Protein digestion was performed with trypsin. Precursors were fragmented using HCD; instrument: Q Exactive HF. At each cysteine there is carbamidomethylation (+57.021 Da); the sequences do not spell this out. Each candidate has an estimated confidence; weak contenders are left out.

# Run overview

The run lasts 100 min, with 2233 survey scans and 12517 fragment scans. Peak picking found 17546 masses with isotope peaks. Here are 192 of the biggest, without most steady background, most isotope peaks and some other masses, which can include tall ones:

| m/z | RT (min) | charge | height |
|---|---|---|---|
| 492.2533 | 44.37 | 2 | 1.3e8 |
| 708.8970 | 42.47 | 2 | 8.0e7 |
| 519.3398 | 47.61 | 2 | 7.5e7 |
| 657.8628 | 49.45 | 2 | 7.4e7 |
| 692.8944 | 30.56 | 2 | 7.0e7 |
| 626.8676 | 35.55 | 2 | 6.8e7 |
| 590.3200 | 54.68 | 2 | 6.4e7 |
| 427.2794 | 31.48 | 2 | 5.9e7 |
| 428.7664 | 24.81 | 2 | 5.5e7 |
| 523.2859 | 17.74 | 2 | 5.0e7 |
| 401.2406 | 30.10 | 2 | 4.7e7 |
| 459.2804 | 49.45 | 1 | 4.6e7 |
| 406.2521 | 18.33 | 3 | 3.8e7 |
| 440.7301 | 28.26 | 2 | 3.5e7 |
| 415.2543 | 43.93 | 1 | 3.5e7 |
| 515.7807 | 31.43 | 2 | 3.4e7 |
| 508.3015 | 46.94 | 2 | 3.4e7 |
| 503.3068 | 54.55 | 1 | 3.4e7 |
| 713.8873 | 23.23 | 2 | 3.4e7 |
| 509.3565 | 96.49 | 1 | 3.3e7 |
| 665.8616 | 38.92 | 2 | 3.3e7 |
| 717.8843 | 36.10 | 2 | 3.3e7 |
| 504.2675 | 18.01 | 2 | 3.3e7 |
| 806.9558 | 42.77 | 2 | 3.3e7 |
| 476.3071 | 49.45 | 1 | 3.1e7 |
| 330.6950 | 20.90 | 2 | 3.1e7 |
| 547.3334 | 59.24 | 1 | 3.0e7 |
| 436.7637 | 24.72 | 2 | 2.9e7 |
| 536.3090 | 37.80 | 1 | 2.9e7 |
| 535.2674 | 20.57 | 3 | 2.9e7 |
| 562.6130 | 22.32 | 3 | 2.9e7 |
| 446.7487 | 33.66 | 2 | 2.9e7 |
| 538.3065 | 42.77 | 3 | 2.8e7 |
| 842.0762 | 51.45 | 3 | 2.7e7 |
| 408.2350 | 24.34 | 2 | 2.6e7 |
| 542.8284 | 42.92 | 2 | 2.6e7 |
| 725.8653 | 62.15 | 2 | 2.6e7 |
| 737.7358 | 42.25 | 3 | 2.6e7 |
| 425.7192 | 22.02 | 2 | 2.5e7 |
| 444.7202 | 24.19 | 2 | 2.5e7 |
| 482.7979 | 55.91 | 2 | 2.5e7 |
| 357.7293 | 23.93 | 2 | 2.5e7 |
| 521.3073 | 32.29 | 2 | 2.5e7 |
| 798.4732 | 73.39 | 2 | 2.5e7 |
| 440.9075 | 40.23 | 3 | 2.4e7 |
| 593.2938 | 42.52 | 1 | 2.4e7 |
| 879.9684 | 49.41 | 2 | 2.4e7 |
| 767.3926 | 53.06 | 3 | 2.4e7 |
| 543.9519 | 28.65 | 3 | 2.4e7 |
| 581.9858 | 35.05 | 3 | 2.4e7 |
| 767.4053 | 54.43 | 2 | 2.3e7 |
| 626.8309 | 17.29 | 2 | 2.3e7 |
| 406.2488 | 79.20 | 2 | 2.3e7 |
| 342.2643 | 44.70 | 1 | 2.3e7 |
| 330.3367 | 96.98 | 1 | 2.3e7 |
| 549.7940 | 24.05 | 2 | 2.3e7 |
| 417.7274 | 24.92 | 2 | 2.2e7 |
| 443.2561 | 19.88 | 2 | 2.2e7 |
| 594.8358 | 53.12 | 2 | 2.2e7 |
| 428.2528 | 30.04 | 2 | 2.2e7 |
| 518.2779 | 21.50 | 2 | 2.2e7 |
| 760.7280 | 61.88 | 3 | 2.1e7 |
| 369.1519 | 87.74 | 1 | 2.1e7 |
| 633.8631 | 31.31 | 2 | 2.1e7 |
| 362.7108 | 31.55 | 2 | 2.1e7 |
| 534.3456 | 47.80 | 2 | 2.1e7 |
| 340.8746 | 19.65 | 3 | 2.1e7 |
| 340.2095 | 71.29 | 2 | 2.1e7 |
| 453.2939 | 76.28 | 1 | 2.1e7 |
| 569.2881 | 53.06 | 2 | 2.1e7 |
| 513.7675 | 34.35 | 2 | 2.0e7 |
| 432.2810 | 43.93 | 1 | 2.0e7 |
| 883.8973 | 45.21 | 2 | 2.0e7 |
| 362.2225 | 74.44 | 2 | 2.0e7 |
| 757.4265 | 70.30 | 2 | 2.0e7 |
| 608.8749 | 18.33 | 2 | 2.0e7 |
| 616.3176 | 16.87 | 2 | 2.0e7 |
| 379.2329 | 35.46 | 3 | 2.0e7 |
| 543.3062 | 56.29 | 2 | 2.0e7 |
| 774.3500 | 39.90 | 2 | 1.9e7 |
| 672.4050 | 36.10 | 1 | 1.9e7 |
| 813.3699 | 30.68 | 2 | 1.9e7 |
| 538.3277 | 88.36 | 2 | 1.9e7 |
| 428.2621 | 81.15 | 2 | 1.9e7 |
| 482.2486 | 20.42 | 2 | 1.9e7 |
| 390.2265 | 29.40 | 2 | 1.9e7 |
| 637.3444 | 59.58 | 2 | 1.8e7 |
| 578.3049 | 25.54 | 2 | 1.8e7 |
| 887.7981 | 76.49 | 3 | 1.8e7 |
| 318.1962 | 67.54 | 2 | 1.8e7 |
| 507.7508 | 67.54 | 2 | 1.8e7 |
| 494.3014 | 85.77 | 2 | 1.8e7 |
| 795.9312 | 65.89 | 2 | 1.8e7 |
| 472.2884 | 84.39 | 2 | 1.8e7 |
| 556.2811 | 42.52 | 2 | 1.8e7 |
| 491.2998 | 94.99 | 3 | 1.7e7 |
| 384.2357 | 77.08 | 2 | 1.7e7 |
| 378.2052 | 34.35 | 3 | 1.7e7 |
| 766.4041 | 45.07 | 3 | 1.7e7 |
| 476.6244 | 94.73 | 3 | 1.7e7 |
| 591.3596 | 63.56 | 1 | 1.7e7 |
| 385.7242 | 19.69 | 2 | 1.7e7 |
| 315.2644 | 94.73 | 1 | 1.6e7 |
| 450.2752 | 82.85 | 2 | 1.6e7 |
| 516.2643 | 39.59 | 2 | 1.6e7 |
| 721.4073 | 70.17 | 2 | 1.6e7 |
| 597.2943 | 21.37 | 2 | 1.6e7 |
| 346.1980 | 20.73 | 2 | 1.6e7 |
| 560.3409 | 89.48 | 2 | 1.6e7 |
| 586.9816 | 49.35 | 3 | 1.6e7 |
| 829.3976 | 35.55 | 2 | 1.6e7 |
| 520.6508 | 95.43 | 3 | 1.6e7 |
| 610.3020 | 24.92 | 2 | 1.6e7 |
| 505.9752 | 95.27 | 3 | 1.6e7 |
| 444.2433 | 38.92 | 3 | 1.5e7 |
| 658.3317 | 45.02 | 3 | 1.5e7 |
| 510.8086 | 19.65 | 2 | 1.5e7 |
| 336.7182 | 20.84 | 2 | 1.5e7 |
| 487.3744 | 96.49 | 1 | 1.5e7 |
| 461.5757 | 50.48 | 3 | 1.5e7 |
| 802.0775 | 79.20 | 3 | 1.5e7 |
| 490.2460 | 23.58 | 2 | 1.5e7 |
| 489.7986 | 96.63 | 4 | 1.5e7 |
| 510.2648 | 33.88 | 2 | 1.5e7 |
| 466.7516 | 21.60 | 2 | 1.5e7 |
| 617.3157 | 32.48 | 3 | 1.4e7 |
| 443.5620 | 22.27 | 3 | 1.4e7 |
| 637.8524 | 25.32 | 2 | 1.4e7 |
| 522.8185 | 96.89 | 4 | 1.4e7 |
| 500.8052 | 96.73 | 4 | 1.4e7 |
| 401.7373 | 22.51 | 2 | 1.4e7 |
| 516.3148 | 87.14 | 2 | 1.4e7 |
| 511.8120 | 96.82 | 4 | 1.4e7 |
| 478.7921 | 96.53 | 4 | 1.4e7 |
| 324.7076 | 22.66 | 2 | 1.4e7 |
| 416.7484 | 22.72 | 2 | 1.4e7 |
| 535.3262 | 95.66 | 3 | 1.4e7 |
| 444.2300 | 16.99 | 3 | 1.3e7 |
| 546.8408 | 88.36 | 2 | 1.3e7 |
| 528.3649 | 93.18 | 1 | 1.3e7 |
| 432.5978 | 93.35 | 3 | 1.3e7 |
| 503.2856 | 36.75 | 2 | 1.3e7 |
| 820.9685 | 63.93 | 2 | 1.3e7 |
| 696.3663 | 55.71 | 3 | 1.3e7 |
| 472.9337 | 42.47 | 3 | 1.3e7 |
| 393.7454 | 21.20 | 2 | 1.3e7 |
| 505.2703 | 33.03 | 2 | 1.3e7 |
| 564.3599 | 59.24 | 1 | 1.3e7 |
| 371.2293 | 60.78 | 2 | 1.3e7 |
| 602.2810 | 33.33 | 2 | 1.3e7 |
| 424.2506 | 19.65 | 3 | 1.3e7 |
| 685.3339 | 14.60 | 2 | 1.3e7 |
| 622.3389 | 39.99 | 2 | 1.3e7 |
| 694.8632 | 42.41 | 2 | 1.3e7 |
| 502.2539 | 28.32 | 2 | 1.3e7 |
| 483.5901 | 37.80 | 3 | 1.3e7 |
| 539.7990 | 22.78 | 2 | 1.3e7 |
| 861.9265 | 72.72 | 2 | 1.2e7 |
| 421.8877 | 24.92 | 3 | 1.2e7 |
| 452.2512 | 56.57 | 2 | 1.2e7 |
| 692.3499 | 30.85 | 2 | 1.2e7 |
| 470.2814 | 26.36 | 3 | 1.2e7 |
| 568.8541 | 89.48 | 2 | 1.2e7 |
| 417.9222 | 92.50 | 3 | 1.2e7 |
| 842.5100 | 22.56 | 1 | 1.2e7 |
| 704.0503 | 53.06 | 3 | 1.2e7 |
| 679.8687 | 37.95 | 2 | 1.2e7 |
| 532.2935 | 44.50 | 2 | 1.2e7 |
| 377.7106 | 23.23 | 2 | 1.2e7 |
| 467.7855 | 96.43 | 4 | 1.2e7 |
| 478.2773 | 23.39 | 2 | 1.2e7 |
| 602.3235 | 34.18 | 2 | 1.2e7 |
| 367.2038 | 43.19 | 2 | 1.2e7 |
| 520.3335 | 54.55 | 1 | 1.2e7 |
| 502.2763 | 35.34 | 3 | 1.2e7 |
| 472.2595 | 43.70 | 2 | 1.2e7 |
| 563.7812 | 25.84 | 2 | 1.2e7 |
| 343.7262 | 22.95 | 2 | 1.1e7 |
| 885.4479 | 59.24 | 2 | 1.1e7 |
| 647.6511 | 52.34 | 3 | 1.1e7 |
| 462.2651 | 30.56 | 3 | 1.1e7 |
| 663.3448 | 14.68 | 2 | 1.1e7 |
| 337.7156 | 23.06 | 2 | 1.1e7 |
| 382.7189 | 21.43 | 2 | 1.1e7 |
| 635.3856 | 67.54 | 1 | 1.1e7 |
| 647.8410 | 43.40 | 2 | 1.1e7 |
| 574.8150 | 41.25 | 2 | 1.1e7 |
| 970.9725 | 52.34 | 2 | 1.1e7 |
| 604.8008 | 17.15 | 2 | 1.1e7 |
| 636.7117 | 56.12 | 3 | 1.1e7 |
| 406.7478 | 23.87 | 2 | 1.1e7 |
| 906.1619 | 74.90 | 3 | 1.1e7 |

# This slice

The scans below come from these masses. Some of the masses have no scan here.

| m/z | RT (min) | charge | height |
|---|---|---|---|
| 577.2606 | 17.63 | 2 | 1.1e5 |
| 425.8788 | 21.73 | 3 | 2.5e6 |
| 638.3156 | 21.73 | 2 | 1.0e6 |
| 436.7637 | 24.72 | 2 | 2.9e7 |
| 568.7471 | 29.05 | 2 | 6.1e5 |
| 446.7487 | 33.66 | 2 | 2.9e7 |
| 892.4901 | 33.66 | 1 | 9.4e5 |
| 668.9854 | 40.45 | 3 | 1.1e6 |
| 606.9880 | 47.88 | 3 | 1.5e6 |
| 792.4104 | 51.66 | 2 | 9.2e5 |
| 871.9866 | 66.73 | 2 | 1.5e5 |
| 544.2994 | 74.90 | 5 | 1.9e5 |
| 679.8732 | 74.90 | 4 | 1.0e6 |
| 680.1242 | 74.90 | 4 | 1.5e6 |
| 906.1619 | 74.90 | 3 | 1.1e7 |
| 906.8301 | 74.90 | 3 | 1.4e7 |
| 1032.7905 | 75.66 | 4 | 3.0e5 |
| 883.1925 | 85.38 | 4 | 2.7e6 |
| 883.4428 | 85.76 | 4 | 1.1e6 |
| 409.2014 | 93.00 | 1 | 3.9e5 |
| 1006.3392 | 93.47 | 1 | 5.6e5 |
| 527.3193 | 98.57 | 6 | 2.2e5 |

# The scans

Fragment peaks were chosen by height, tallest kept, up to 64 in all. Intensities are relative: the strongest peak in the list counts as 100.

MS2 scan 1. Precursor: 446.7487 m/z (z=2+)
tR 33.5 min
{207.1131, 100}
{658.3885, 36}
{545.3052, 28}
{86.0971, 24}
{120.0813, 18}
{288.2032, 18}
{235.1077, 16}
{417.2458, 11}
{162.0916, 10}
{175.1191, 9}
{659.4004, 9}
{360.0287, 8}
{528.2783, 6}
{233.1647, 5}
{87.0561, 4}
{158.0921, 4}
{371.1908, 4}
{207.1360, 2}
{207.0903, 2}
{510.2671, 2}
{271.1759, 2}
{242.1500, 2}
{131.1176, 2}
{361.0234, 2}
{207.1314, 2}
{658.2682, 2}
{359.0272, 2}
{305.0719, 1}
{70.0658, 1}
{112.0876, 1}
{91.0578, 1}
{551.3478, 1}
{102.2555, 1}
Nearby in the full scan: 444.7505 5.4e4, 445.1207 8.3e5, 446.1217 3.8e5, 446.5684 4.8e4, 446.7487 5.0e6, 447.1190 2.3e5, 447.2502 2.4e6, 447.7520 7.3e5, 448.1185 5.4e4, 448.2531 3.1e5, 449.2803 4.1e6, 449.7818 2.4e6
Top candidate: SFLQELR
Confidence: 98%
Annotated peaks: 207.1131 a2 | 658.3885 y5 | 545.3052 y4 | 86.0971 immonium L/I | 120.0813 immonium F | 288.2032 y2 | 235.1077 b2 | 417.2458 y3 | 175.1191 y1 | 528.2783 y4-NH3 | 158.0921 y1-NH3 | 371.1908 internal-LQE | 271.1759 y2-NH3 | 242.1500 internal-LQ | 112.0876 immonium R-NH3

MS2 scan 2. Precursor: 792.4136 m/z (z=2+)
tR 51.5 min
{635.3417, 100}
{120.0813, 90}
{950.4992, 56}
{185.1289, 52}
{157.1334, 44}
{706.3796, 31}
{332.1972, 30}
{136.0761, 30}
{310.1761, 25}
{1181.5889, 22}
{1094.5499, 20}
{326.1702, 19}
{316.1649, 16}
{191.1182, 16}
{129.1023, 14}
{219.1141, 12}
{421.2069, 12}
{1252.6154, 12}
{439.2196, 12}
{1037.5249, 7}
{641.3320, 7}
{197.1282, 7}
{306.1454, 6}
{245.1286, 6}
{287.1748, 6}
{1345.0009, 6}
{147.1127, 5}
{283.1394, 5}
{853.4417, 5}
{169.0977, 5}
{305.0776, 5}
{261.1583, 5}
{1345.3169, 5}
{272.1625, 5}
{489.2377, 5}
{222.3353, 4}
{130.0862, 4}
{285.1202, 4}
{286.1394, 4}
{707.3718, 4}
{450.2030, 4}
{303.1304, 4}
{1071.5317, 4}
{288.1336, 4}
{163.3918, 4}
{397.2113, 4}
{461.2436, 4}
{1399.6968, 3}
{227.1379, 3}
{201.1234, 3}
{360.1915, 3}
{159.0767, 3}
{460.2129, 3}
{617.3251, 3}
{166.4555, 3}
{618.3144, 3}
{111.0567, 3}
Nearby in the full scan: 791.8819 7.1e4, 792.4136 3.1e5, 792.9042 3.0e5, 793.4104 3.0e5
Top candidate: AIFASGSPFAPVEYK
Confidence: 99%
Annotated peaks: 635.3417 y5 | 120.0813 immonium F | 950.4992 y8 | 185.1289 b2 | 157.1334 a2 | 706.3796 y6 | 332.1972 b3 | 136.0761 immonium Y | 310.1761 y2 | 1181.5889 y11 | 1094.5499 y10 | 326.1702 internal-PVE | 316.1649 internal-PFA | 191.1182 internal-FA-CO | 129.1023 y1-H2O | 219.1141 internal-FA | 421.2069 y3-H2O | 1252.6154 y12 | 439.2196 y3 | 1037.5249 y9 | 641.3320 internal-PFAPVE | 197.1282 internal-PV | 306.1454 internal-FAS | 245.1286 internal-PF | 147.1127 y1 | 853.4417 y7 | 169.0977 internal-AP | 261.1583 internal-IF | 489.2377 internal-PVEY | 130.0862 y1-NH3 | 303.1304 internal-ASGS | 288.1336 internal-FAS-H2O | 397.2113 internal-APVE | 1399.6968 y13 | 159.0767 internal-AS | 617.3251 y5-H2O | 618.3144 y5-NH3

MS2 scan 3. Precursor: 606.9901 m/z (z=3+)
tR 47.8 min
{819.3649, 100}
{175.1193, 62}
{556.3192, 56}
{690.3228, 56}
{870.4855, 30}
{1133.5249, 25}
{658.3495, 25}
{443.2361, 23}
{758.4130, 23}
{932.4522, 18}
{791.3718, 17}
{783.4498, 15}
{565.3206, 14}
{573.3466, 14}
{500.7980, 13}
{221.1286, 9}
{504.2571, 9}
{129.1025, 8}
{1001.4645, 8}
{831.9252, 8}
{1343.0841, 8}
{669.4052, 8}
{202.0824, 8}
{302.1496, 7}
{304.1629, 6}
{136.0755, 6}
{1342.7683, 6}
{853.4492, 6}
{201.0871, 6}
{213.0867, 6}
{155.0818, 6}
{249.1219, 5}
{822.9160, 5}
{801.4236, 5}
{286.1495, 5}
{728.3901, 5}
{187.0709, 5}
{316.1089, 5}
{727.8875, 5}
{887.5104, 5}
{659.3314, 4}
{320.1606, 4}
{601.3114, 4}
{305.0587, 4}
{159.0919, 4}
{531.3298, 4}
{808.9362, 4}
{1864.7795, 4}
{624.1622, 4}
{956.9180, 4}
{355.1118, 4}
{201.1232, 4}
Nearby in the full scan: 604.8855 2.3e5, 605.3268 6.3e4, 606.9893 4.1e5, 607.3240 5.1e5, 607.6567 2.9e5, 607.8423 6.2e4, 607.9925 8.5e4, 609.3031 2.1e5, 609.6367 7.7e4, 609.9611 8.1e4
Top candidate: [+42.0106]-GTFRADEISNIIRER
Confidence: 99%
Annotated peaks: 819.3649 b7 | 175.1193 y1 | 556.3192 y4-NH3 | 690.3228 b6 | 870.4855 y7-NH3 | 1133.5249 b10 | 658.3495 y11++ | 443.2361 y3-NH3 | 932.4522 b8 | 791.3718 a7 | 783.4498 y6-NH3 | 565.3206 y9++ | 573.3466 y4 | 500.7980 y8++ | 221.1286 internal-TF-CO | 504.2571 b4 | 1001.4645 b9-H2O | 669.4052 y5-NH3 | 202.0824 internal-SN | 304.1629 y2 | 201.0871 b2 | 249.1219 internal-TF | 822.9160 b14++ | 801.4236 y13-NH3++ | 286.1495 y2-H2O | 728.3901 y12-NH3++ M+1 | 187.0709 internal-AD | 727.8875 y12-NH3++ | 887.5104 y7 | 320.1606 a3 | 601.3114 p-NH3+++ | 201.1232 internal-IS

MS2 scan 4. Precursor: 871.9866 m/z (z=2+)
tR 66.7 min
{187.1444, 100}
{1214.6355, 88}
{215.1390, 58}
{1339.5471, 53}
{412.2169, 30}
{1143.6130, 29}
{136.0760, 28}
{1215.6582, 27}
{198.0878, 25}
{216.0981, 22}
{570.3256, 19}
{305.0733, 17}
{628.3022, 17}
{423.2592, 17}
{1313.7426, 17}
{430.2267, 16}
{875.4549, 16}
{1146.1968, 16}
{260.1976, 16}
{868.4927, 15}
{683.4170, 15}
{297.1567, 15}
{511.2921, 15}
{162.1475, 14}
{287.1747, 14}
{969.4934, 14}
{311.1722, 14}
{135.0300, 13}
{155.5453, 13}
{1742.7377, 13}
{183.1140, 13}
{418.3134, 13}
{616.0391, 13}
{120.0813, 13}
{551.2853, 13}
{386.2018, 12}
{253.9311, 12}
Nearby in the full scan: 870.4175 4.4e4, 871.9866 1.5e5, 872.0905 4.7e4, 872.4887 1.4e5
Top candidate: TINTVAFQNAIFYLK
Confidence: 90%
Annotated peaks: 187.1444 a2 | 1214.6355 y10 | 215.1390 b2 | 412.2169 b4-H2O | 1143.6130 y9 | 136.0760 immonium Y | 198.0878 internal-NT-H2O | 216.0981 internal-NT | 570.3256 y4 | 423.2592 y3 | 1313.7426 y11 | 430.2267 b4 | 875.4549 b8 | 260.1976 y2 | 868.4927 y7 | 683.4170 y5 | 511.2921 b5-H2O | 311.1722 b3-H2O | 120.0813 immonium F | 386.2018 internal-NTVA

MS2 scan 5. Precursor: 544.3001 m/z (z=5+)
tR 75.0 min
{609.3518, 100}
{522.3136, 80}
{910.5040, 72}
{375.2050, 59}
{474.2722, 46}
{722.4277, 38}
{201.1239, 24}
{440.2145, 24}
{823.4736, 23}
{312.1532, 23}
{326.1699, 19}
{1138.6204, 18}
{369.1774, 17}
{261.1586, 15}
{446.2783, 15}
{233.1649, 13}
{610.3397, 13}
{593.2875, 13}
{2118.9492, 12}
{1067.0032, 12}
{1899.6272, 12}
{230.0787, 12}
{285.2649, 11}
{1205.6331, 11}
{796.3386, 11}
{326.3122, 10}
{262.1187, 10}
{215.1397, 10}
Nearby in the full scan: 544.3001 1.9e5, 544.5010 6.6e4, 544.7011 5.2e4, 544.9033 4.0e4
Top candidate: IFNVLGEPIDNLGPVDISTISPIHR selected as M+1
Confidence: 80%
Other candidates: IFNVLGEPIDN[+0.9840]LGPVDISTISPIHR (confidence 5%)
Either deamidation, or the instrument picked a heavier isotope.
Annotated peaks for the first candidate: 609.3518 y5 | 522.3136 y4 | 910.5040 y8 | 375.2050 b3 | 474.2722 b4 | 722.4277 y6 | 201.1239 internal-IS | 440.2145 internal-PIDN | 823.4736 y7 | 312.1532 internal-PVD | 326.1699 internal-PID | 1138.6204 y10 | 369.1774 internal-GPVD | 261.1586 b2 | 446.2783 a4 | 233.1649 a2 | 610.3397 y11-H2O++ | 230.0787 internal-DN | 262.1187 internal-FN | 215.1397 internal-TI

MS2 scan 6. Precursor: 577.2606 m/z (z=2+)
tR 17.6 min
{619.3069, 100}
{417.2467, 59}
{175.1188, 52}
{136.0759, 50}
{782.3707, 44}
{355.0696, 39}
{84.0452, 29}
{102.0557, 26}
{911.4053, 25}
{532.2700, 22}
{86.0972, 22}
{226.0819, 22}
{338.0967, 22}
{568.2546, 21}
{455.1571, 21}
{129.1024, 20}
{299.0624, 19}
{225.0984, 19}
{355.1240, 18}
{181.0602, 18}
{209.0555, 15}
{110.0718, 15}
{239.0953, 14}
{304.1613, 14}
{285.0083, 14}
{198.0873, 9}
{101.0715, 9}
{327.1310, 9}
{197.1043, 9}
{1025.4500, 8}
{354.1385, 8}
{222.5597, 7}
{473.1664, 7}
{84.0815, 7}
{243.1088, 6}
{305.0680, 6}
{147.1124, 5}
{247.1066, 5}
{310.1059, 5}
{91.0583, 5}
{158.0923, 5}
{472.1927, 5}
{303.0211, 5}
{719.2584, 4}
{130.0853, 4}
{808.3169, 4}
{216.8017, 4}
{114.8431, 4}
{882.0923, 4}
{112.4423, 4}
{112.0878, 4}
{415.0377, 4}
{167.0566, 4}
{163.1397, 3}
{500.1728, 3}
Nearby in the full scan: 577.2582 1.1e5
Top candidate: QNEYSDLER
Confidence: 99%
Annotated peaks: 619.3069 y5 | 417.2467 y3 | 175.1188 y1 | 136.0759 immonium Y | 782.3707 y6 | 84.0452 immonium E-H2O | 102.0557 immonium E | 911.4053 y7 | 532.2700 y4 | 86.0972 immonium L/I | 226.0819 b2-NH3 | 568.2546 p-H2O++ | 225.0984 b2-H2O | 355.1240 b3-NH3 | 304.1613 y2 | 101.0715 a1 | 1025.4500 y8 | 354.1385 b3-H2O | 243.1088 b2 | 158.0923 y1-NH3 | 719.2584 b6-H2O | 112.0878 immonium R-NH3

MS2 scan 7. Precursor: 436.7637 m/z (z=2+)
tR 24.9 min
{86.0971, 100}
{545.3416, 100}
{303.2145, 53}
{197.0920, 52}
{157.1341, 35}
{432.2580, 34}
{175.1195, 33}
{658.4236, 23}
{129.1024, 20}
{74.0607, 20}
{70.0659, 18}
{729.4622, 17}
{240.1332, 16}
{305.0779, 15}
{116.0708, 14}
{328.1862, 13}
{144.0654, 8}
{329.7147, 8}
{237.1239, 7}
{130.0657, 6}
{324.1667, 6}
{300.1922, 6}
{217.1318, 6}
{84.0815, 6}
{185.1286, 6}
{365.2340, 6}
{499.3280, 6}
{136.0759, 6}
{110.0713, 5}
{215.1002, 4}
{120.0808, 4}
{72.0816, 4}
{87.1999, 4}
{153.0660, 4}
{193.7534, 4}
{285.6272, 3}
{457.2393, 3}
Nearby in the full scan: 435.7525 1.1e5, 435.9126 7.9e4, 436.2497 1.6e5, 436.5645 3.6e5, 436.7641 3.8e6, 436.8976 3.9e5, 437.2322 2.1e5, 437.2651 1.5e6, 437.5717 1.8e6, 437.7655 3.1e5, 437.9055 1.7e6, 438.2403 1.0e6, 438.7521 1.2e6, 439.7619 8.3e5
Top candidate: [+42.0106]-TAILEKR
Confidence: 99%
Annotated peaks: 86.0971 immonium L/I | 545.3416 y4 | 303.2145 y2 | 197.0920 b2-H2O | 157.1341 internal-AI-CO | 432.2580 y3 | 175.1195 y1 | 658.4236 y5 | 74.0607 immonium T | 729.4622 y6 | 116.0708 a1 | 328.1862 b3 | 144.0654 b1 | 329.7147 y5++ | 300.1922 a3 | 84.0815 immonium K-NH3 | 185.1286 internal-AI | 365.2340 y6++ | 215.1002 b2

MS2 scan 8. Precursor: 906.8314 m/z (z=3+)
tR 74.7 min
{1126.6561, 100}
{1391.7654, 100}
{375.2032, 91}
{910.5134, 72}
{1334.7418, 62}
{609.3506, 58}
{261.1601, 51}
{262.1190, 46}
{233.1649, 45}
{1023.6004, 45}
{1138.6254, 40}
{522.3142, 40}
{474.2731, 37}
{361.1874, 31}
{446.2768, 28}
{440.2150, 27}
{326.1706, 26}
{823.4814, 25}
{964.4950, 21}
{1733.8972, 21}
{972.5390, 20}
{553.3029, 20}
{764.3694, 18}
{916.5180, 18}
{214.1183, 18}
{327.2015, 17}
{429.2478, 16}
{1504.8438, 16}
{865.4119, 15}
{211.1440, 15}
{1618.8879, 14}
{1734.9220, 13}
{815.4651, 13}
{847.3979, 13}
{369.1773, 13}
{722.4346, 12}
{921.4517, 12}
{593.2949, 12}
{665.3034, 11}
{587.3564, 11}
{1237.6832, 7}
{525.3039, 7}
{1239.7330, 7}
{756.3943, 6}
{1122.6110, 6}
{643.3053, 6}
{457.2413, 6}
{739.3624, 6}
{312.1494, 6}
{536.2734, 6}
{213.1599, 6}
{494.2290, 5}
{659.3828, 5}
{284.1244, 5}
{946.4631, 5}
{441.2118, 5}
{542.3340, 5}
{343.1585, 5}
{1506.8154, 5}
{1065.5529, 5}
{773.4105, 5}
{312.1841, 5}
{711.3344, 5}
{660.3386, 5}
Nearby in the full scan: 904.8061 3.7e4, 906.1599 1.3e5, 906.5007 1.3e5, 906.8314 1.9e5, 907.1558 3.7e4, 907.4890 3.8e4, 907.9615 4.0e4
Top candidate: IFNVLGEPIDNLGPVDISTISPIHR selected as M+2
Confidence: 99%
Annotated peaks: 1391.7654 y13 | 375.2032 b3 | 910.5134 y8 | 1334.7418 y12 | 609.3506 y5 | 261.1601 b2 | 262.1190 internal-FN | 233.1649 a2 | 1023.6004 y9 | 1138.6254 y10 | 522.3142 y4 | 474.2731 b4 | 361.1874 internal-FNV | 446.2768 a4 | 440.2150 internal-PIDN | 326.1706 internal-PID | 823.4814 y7 | 1733.8972 y16 | 972.5390 y18++ | 553.3029 internal-PIDNL | 214.1183 internal-NV | 327.2015 internal-NVL | 1504.8438 y14 | 211.1440 internal-PI | 1618.8879 y15 | 369.1773 internal-GPVD | 722.4346 y6 | 587.3564 b5 | 1237.6832 y11 | 756.3943 b7-NH3 | 457.2413 b4-NH3 | 213.1599 internal-VL | 284.1244 internal-GEP | 1065.5529 y20++ | 773.4105 b7 | 312.1841 y2

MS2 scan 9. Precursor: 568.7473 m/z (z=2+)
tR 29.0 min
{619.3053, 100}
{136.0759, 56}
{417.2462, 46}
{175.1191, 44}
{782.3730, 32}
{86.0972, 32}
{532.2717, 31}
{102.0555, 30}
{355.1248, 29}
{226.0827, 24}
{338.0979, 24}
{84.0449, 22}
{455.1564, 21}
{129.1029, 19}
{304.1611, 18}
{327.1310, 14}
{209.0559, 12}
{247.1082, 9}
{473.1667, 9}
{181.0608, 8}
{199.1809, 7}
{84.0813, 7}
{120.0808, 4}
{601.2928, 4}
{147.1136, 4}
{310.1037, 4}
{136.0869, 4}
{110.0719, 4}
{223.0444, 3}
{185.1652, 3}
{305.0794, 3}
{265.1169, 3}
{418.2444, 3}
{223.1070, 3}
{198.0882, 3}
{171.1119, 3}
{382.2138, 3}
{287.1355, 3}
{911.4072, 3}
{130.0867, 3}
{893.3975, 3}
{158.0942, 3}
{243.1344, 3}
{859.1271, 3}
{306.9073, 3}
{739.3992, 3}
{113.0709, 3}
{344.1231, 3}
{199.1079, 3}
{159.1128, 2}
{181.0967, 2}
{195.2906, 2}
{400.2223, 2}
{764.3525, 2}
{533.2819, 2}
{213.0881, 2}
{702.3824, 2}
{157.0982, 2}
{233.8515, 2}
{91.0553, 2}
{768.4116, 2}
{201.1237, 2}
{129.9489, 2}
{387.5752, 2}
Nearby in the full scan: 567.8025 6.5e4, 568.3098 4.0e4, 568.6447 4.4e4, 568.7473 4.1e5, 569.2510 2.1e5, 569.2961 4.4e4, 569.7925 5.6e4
Compared with scan 6, the neutral mass is about 17.03 Da lighter. The peaks in common include scan 6's y1, y2, y3, y4, y5, y6 and y7. Shifted by that mass: that scan's b2 to 226.0827.
Top candidate: [-17.0265]-QNEYSDLER
Confidence: 99%
Annotated peaks: 619.3053 y5 | 136.0759 immonium Y | 417.2462 y3 | 175.1191 y1 | 782.3730 y6 | 86.0972 immonium L/I | 532.2717 y4 | 102.0555 immonium E | 355.1248 b3 | 226.0827 b2 | 338.0979 b3-NH3 | 84.0449 a1 | 304.1611 y2 | 327.1310 a3 | 209.0559 b2-NH3 | 601.2928 y5-H2O | 198.0882 a2 | 287.1355 y2-NH3 | 911.4072 y7 | 893.3975 y7-H2O | 158.0942 y1-NH3 | 243.1344 internal-LE | 400.2223 y3-NH3 | 764.3525 y6-H2O

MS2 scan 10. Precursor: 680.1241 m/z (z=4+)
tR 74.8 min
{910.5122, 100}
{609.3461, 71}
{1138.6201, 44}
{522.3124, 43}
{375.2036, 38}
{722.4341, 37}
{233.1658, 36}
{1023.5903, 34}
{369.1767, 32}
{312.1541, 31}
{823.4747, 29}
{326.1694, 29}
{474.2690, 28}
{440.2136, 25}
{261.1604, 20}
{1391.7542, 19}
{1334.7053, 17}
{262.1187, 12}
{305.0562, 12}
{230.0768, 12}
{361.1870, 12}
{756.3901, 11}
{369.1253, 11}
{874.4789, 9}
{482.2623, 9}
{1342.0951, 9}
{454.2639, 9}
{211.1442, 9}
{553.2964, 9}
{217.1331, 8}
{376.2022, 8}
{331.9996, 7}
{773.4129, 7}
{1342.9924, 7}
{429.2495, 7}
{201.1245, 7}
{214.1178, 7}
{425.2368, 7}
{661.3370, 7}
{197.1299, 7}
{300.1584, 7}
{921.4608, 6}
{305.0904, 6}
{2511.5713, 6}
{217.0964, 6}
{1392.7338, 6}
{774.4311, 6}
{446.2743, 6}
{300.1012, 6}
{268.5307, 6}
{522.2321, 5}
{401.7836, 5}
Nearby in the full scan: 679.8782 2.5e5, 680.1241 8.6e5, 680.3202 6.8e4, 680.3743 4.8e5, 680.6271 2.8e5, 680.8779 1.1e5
Top candidate: IFNVLGEPIDNLGPVDISTISPIHR selected as M+1
Confidence: 95%
Annotated peaks: 910.5122 y8 | 609.3461 y5 | 1138.6201 y10 | 522.3124 y4 | 375.2036 b3 | 722.4341 y6 | 233.1658 a2 | 1023.5903 y9 | 369.1767 internal-GPVD | 312.1541 internal-PVD | 823.4747 y7 | 326.1694 internal-PID | 474.2690 b4 | 440.2136 internal-PIDN | 261.1604 b2 | 1391.7542 y13 | 262.1187 internal-FN | 230.0768 internal-DN | 361.1870 internal-FNV | 756.3901 b7-NH3 | 211.1442 internal-PI | 553.2964 internal-PIDNL | 773.4129 b7 | 201.1245 internal-IS | 214.1178 internal-NV | 425.2368 internal-PVDI | 197.1299 internal-PV | 446.2743 a4

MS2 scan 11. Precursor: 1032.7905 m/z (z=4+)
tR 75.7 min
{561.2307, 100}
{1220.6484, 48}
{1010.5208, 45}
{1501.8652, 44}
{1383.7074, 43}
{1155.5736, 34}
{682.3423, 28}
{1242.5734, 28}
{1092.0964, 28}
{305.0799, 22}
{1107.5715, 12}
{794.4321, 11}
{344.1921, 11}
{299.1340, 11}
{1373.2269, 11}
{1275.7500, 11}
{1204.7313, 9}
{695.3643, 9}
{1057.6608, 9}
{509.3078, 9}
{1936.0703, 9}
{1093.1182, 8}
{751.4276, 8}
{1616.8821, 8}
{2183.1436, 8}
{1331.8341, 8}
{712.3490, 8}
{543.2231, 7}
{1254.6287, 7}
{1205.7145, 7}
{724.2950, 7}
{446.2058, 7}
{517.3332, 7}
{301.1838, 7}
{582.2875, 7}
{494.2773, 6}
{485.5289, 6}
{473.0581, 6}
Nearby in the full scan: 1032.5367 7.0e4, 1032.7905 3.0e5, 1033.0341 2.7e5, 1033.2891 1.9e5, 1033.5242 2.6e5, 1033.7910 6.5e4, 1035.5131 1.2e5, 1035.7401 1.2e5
Top candidate: VAGGPLGEITDPLYPGGSFDPLGLADDPEAFAELKVKEIK selected as M+2
Confidence: 90%
Annotated peaks: 561.2307 internal-PGGSFD | 1220.6484 b13 | 1010.5208 b11 | 1501.8652 y13 | 1383.7074 b14 | 1092.0964 y20++ | 1107.5715 b12 | 794.4321 b9 | 299.1340 internal-PGGS | 1275.7500 y11 | 1204.7313 y10 | 1057.6608 y9 | 751.4276 y13++ | 1616.8821 y14 | 517.3332 y4

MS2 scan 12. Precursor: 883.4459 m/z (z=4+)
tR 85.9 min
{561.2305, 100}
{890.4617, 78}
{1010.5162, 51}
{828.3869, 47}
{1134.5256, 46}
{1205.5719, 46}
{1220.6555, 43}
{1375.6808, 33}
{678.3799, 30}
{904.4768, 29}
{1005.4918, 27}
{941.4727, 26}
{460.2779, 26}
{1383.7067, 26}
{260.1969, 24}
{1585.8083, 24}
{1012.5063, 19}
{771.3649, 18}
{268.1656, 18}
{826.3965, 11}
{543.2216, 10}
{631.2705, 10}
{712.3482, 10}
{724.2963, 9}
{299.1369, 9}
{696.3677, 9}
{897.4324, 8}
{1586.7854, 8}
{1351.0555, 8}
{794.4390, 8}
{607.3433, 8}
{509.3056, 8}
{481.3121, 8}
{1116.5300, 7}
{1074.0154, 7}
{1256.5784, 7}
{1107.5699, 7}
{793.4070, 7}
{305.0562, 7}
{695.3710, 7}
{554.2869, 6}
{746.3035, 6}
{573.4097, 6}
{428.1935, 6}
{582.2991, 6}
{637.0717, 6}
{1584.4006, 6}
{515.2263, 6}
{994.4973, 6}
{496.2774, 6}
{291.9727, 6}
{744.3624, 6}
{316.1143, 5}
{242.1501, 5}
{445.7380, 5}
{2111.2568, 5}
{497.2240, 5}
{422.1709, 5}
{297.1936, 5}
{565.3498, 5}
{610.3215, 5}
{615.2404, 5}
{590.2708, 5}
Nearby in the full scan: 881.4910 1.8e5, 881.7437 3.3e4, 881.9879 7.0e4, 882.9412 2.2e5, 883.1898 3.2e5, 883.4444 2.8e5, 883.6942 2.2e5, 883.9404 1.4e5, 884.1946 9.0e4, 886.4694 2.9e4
Top candidate: VAGGPLGEITDPLYPGGSFDPLGLADDPEAFAELK selected as M+2
Confidence: 90%
Annotated peaks: 561.2305 internal-PGGSFD | 1010.5162 b11 | 1134.5256 y10 | 1205.5719 y11 | 1220.6555 b13 | 1375.6808 y13 | 678.3799 y6 | 904.4768 y8 | 460.2779 y4 | 1383.7067 b14 | 260.1969 y2 | 1585.8083 y15 | 268.1656 internal-GPL | 299.1369 internal-PGGS | 794.4390 b9 | 607.3433 y5 | 1116.5300 y10-H2O | 1107.5699 b12 | 793.4070 y15++ | 242.1501 internal-GLA

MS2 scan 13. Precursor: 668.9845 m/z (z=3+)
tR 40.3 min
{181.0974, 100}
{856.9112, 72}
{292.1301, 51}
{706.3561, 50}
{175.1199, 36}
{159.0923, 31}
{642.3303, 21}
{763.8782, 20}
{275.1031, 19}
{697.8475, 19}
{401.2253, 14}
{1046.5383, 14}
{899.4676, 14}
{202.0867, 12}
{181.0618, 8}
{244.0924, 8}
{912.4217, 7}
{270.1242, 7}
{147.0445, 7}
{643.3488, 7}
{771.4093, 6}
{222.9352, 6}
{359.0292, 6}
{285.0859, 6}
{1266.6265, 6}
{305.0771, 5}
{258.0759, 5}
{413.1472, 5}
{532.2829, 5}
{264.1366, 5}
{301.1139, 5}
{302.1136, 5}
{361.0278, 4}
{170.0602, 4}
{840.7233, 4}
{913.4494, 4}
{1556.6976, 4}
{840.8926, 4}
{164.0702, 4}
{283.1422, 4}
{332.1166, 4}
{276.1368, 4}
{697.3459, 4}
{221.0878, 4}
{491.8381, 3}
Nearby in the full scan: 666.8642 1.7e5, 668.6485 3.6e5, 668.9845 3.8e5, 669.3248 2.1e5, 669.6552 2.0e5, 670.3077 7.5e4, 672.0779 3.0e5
Top candidate: YQWDQGYFQQEISRR selected as M+1
Confidence: 90%
Annotated peaks: 856.9112 y13++ | 292.1301 b2 | 706.3561 y11++ | 175.1199 y1 | 159.0923 immonium W | 642.3303 y10++ | 763.8782 y12++ | 275.1031 b2-NH3 | 697.8475 y11-NH3++ | 401.2253 y3-NH3 | 1046.5383 y8-NH3 | 899.4676 y7-NH3 | 244.0924 internal-DQ | 912.4217 y14-NH3++ | 643.3488 y5-NH3 | 771.4093 y6-NH3 | 1266.6265 y10-NH3 | 532.2829 y8++ | 264.1366 a2 | 301.1139 internal-DQG | 302.1136 internal-WD | 276.1368 internal-FQ | 697.3459 y11-H2O++

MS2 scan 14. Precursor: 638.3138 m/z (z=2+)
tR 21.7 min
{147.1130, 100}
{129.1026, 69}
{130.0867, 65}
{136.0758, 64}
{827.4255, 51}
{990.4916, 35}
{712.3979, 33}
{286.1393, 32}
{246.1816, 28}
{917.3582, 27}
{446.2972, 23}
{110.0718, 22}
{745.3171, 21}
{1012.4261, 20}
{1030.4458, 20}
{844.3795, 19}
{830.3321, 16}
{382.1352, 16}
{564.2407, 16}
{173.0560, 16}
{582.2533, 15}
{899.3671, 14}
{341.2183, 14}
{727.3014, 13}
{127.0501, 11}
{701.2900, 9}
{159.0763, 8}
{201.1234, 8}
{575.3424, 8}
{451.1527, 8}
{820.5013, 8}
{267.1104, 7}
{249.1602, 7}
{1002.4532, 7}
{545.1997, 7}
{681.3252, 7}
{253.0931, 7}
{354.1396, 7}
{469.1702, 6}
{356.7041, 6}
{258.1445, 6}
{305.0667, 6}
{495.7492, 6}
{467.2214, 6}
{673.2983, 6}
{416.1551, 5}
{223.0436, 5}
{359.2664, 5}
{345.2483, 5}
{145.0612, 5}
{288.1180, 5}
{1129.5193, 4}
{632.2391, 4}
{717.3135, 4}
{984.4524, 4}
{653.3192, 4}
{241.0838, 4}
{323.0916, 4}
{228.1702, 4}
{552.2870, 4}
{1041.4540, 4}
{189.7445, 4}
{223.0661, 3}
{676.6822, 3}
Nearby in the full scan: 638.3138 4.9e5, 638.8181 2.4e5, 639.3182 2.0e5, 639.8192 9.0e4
Top candidate: GDLYDHESLVK
Confidence: 99%
Annotated peaks: 147.1130 y1 | 129.1026 y1-H2O | 130.0867 y1-NH3 | 136.0758 immonium Y | 827.4255 y7 | 990.4916 y8 | 712.3979 y6 | 286.1393 b3 | 246.1816 y2 | 917.3582 b8 | 446.2972 y4 | 110.0718 immonium H | 1030.4458 b9 | 830.3321 b7 | 382.1352 internal-DHE | 173.0560 b2 | 701.2900 b6 | 201.1234 internal-SL | 575.3424 y5 | 267.1104 internal-HE | 1002.4532 a9 | 545.1997 internal-YDHE | 253.0931 internal-DH | 354.1396 internal-HES | 469.1702 internal-DHES | 356.7041 y6++ | 258.1445 a3 | 495.7492 y8++ | 673.2983 a6 | 416.1551 internal-YDH | 359.2664 y3 | 145.0612 a2 | 1129.5193 b10 | 228.1702 y2-H2O | 552.2870 y9++

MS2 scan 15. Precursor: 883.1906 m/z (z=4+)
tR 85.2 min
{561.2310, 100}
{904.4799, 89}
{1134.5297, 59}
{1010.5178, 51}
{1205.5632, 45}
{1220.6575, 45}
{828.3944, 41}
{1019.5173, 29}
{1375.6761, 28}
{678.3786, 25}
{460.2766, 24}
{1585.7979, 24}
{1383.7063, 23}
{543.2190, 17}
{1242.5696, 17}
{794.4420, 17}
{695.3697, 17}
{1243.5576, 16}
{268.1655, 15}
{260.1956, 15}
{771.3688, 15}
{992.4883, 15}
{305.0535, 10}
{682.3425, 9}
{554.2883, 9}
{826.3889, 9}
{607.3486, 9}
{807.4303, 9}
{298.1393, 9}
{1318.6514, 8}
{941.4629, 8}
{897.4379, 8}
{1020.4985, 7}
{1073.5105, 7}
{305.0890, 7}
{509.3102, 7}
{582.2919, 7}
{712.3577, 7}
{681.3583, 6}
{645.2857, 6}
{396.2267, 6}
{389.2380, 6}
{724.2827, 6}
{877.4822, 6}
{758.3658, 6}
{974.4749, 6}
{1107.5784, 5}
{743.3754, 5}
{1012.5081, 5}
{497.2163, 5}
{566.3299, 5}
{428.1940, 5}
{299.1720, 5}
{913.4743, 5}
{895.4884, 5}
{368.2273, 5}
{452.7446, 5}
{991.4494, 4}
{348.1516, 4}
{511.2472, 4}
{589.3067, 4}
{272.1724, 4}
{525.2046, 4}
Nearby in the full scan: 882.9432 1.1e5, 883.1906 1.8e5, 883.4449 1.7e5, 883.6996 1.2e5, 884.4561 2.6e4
Top candidate: VAGGPLGEITDPLYPGGSFDPLGLADDPEAFAELK selected as M+1
Confidence: 99%
Annotated peaks: 561.2310 internal-PGGSFD | 904.4799 y8 | 1134.5297 y10 | 1010.5178 b11 | 1205.5632 y11 | 1220.6575 b13 | 1019.5173 y9 | 1375.6761 y13 | 678.3786 y6 | 460.2766 y4 | 1585.7979 y15 | 1383.7063 b14 | 794.4420 b9 | 268.1655 internal-GPL | 260.1956 y2 | 992.4883 b11-H2O | 607.3486 y5 | 807.4303 y7 | 298.1393 internal-PEA | 1318.6514 y12 | 1073.5105 y21++ | 681.3583 b8 | 645.2857 internal-PEAFAE | 389.2380 y3 | 877.4822 b10-H2O | 1107.5784 b12 | 895.4884 b10 | 452.7446 y8++

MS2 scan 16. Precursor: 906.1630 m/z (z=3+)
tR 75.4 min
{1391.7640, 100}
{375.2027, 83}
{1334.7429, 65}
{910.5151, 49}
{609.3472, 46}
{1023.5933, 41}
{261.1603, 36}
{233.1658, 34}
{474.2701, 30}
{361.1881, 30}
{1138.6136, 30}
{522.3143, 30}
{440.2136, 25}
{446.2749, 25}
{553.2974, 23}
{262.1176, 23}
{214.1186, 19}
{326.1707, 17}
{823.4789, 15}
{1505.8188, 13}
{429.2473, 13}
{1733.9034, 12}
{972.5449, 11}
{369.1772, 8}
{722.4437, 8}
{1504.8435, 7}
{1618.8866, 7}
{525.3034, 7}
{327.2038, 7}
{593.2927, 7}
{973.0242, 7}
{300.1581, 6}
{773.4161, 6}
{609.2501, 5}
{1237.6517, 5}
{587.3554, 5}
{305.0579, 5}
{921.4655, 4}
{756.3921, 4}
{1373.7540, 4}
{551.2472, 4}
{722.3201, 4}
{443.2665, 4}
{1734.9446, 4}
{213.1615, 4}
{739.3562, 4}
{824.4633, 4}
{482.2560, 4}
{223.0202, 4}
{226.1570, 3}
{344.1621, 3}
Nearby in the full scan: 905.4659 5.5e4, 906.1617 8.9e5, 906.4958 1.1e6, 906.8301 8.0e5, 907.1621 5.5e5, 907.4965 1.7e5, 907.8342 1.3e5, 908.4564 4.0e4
Top candidate: IFNVLGEPIDNLGPVDISTISPIHR
Confidence: 99%
Annotated peaks: 1391.7640 y13 | 375.2027 b3 | 1334.7429 y12 | 910.5151 y8 | 609.3472 y5 | 1023.5933 y9 | 261.1603 b2 | 233.1658 a2 | 474.2701 b4 | 361.1881 internal-FNV | 1138.6136 y10 | 522.3143 y4 | 440.2136 internal-PIDN | 446.2749 a4 | 553.2974 internal-PIDNL | 262.1176 internal-FN | 214.1186 internal-NV | 326.1707 internal-PID | 823.4789 y7 | 1733.9034 y16 | 369.1772 internal-GPVD | 1504.8435 y14 | 1618.8866 y15 | 327.2038 internal-NVL | 300.1581 internal-LGE | 773.4161 b7 | 587.3554 b5 | 756.3921 b7-NH3 | 1373.7540 y13-H2O | 213.1615 internal-VL

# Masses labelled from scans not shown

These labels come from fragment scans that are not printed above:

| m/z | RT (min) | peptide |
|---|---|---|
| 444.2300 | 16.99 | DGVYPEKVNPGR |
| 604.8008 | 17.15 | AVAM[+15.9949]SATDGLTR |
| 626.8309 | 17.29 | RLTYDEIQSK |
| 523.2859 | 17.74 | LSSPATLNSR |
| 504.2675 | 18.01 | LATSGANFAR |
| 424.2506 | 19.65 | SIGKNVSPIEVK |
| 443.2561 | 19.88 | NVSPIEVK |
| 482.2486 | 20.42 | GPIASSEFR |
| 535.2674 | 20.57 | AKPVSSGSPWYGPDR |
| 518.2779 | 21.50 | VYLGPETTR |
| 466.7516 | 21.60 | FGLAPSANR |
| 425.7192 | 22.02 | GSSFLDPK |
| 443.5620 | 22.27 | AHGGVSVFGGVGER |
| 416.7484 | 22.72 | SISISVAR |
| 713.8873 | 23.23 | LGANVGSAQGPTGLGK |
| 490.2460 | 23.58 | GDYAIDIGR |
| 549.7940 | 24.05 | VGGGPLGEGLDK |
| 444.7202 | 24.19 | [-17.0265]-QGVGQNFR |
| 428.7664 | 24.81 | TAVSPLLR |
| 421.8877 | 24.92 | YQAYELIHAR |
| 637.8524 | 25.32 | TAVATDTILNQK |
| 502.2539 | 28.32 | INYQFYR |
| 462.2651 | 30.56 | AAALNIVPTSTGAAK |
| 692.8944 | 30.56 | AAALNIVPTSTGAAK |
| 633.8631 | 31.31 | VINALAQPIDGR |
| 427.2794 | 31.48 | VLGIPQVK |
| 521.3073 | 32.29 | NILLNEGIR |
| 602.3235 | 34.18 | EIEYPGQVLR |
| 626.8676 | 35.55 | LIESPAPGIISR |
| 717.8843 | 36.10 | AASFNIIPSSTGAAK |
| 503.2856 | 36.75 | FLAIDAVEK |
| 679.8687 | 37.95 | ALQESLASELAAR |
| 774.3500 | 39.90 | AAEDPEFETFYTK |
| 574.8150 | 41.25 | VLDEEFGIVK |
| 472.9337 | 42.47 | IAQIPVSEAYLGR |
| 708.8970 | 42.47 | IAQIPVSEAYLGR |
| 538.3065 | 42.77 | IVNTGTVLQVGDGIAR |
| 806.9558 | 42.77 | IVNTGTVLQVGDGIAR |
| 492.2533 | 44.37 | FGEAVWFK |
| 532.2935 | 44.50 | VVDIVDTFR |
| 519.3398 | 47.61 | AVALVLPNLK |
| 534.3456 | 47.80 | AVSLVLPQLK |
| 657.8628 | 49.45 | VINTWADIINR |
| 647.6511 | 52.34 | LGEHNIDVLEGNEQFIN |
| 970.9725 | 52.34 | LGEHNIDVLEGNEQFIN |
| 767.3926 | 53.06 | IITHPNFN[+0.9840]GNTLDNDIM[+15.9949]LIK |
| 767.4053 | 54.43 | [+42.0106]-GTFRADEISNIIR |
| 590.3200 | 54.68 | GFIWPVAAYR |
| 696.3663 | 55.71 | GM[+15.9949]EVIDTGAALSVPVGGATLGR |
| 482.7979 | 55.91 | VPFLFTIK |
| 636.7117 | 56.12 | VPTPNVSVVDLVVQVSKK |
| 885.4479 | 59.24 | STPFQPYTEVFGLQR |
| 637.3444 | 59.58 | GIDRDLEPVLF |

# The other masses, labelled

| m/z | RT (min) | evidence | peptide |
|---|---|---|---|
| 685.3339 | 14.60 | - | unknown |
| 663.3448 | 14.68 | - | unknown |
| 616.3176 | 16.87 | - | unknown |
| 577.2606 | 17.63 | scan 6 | QNEYSDLER |
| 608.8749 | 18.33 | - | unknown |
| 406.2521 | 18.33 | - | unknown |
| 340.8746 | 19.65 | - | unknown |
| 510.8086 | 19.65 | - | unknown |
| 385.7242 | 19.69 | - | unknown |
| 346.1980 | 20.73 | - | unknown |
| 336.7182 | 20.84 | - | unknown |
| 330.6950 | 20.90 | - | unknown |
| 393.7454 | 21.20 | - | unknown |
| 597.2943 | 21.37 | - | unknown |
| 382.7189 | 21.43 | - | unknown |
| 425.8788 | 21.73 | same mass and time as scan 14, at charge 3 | GDLYDHESLVK |
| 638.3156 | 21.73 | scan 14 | GDLYDHESLVK |
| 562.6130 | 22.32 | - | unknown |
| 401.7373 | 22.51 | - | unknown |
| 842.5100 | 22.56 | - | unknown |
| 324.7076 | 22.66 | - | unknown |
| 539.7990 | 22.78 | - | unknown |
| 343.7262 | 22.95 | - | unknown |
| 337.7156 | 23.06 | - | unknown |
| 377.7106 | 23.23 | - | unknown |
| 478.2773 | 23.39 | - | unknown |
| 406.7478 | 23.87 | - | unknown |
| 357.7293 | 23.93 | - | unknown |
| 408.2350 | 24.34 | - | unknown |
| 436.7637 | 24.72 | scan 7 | [+42.0106]-TAILEKR |
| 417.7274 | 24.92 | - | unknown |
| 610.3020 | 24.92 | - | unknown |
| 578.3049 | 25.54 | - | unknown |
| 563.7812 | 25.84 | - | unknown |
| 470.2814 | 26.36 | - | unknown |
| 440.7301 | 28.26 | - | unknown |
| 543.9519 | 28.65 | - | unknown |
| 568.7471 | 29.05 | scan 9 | [-17.0265]-QNEYSDLER |
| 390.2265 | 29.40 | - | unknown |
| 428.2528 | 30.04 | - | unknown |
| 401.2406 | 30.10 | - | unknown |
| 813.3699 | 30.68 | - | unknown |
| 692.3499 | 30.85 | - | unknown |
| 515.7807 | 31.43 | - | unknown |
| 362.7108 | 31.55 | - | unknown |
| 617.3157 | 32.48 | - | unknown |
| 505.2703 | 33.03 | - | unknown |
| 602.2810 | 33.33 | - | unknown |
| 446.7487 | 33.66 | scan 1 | SFLQELR |
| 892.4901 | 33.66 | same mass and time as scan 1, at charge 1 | SFLQELR |
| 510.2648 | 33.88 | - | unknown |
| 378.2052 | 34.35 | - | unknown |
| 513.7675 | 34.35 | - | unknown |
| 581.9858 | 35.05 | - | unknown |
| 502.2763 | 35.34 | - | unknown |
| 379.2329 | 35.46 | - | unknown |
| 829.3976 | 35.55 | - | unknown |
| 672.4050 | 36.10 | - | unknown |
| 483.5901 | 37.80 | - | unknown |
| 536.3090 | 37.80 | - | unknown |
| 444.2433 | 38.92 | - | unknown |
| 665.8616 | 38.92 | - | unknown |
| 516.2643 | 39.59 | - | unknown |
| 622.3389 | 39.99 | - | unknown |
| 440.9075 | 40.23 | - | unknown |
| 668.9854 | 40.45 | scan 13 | YQWDQGYFQQEISRR selected as M+1 |
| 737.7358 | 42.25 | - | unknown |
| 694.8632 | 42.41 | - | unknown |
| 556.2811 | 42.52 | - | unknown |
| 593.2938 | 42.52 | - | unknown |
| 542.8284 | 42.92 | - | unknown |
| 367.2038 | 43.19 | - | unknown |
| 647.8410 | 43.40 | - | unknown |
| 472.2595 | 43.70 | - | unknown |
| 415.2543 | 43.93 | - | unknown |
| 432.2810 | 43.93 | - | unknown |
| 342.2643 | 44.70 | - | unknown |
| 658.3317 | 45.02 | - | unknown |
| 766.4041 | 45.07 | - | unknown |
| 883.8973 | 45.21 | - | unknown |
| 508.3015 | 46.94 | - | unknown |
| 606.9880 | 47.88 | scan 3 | [+42.0106]-GTFRADEISNIIRER |
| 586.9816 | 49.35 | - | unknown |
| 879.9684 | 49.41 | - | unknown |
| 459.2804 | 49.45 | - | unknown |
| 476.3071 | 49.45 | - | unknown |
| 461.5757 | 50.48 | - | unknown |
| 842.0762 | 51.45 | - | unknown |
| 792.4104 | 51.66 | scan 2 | AIFASGSPFAPVEYK |
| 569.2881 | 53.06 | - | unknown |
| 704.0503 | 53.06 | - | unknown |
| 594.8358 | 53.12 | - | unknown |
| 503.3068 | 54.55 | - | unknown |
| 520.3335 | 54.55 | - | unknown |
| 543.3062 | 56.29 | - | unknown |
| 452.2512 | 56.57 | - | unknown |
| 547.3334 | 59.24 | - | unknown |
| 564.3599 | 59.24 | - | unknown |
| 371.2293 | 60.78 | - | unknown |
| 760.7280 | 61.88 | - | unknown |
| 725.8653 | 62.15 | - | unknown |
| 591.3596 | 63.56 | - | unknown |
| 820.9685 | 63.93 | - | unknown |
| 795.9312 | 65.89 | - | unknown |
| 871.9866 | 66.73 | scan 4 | TINTVAFQNAIFYLK |
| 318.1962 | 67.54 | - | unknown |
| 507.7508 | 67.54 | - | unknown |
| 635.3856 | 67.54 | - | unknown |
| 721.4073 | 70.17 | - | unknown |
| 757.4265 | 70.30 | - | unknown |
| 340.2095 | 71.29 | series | likely a PEG-type polymer or detergent, in a series with steps of C2H4O |
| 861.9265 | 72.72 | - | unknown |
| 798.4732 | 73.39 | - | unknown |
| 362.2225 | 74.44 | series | likely a PEG-type polymer or detergent, in a series with steps of C2H4O |
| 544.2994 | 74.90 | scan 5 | IFNVLGEPIDNLGPVDISTISPIHR selected as M+1 (uncertain) |
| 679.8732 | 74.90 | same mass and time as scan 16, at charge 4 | IFNVLGEPIDNLGPVDISTISPIHR |
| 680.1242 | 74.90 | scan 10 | IFNVLGEPIDNLGPVDISTISPIHR selected as M+1 |
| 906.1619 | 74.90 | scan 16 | IFNVLGEPIDNLGPVDISTISPIHR |
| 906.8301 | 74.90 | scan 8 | IFNVLGEPIDNLGPVDISTISPIHR selected as M+2 |
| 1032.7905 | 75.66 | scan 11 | VAGGPLGEITDPLYPGGSFDPLGLADDPEAFAELKVKEIK selected as M+2 |
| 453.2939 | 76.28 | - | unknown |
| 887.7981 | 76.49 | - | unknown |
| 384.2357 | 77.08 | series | likely a PEG-type polymer or detergent, in a series with steps of C2H4O |
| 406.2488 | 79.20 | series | likely a PEG-type polymer or detergent, in a series with steps of C2H4O |
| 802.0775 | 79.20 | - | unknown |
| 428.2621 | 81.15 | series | likely a PEG-type polymer or detergent, in a series with steps of C2H4O |
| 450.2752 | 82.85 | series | likely a PEG-type polymer or detergent, in a series with steps of C2H4O |
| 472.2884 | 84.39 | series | likely a PEG-type polymer or detergent, in a series with steps of C2H4O |
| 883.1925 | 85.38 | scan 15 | VAGGPLGEITDPLYPGGSFDPLGLADDPEAFAELK selected as M+1 |
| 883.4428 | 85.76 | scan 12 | VAGGPLGEITDPLYPGGSFDPLGLADDPEAFAELK selected as M+2 |
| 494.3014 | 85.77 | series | likely a PEG-type polymer or detergent, in a series with steps of C2H4O |
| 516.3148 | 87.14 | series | likely a PEG-type polymer or detergent, in a series with steps of C2H4O |
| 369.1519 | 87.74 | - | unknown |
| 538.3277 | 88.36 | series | likely a PEG-type polymer or detergent, in a series with steps of C2H4O |
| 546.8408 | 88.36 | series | likely a PEG-type polymer or detergent, in a series with steps of C2H4O |
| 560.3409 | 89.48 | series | likely a PEG-type polymer or detergent, in a series with steps of C2H4O |
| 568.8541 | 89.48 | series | likely a PEG-type polymer or detergent, in a series with steps of C2H4O |
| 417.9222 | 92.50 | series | likely a PEG-type polymer or detergent, in a series with steps of C2H4O |
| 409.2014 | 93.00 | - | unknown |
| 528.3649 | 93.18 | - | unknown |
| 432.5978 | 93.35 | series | likely a PEG-type polymer or detergent, in a series with steps of C2H4O |
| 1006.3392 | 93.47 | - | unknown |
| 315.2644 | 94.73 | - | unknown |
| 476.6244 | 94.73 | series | likely a PEG-type polymer or detergent, in a series with steps of C2H4O |
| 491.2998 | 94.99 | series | likely a PEG-type polymer or detergent, in a series with steps of C2H4O |
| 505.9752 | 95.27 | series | likely a PEG-type polymer or detergent, in a series with steps of C2H4O |
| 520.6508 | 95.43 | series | likely a PEG-type polymer or detergent, in a series with steps of C2H4O |
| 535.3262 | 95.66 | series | likely a PEG-type polymer or detergent, in a series with steps of C2H4O |
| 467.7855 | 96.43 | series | likely a PEG-type polymer or detergent, in a series with steps of C2H4O |
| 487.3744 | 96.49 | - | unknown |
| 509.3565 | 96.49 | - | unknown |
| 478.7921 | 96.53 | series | likely a PEG-type polymer or detergent, in a series with steps of C2H4O |
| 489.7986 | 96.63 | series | likely a PEG-type polymer or detergent, in a series with steps of C2H4O |
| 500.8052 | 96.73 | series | likely a PEG-type polymer or detergent, in a series with steps of C2H4O |
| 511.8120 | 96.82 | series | likely a PEG-type polymer or detergent, in a series with steps of C2H4O |
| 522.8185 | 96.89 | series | likely a PEG-type polymer or detergent, in a series with steps of C2H4O |
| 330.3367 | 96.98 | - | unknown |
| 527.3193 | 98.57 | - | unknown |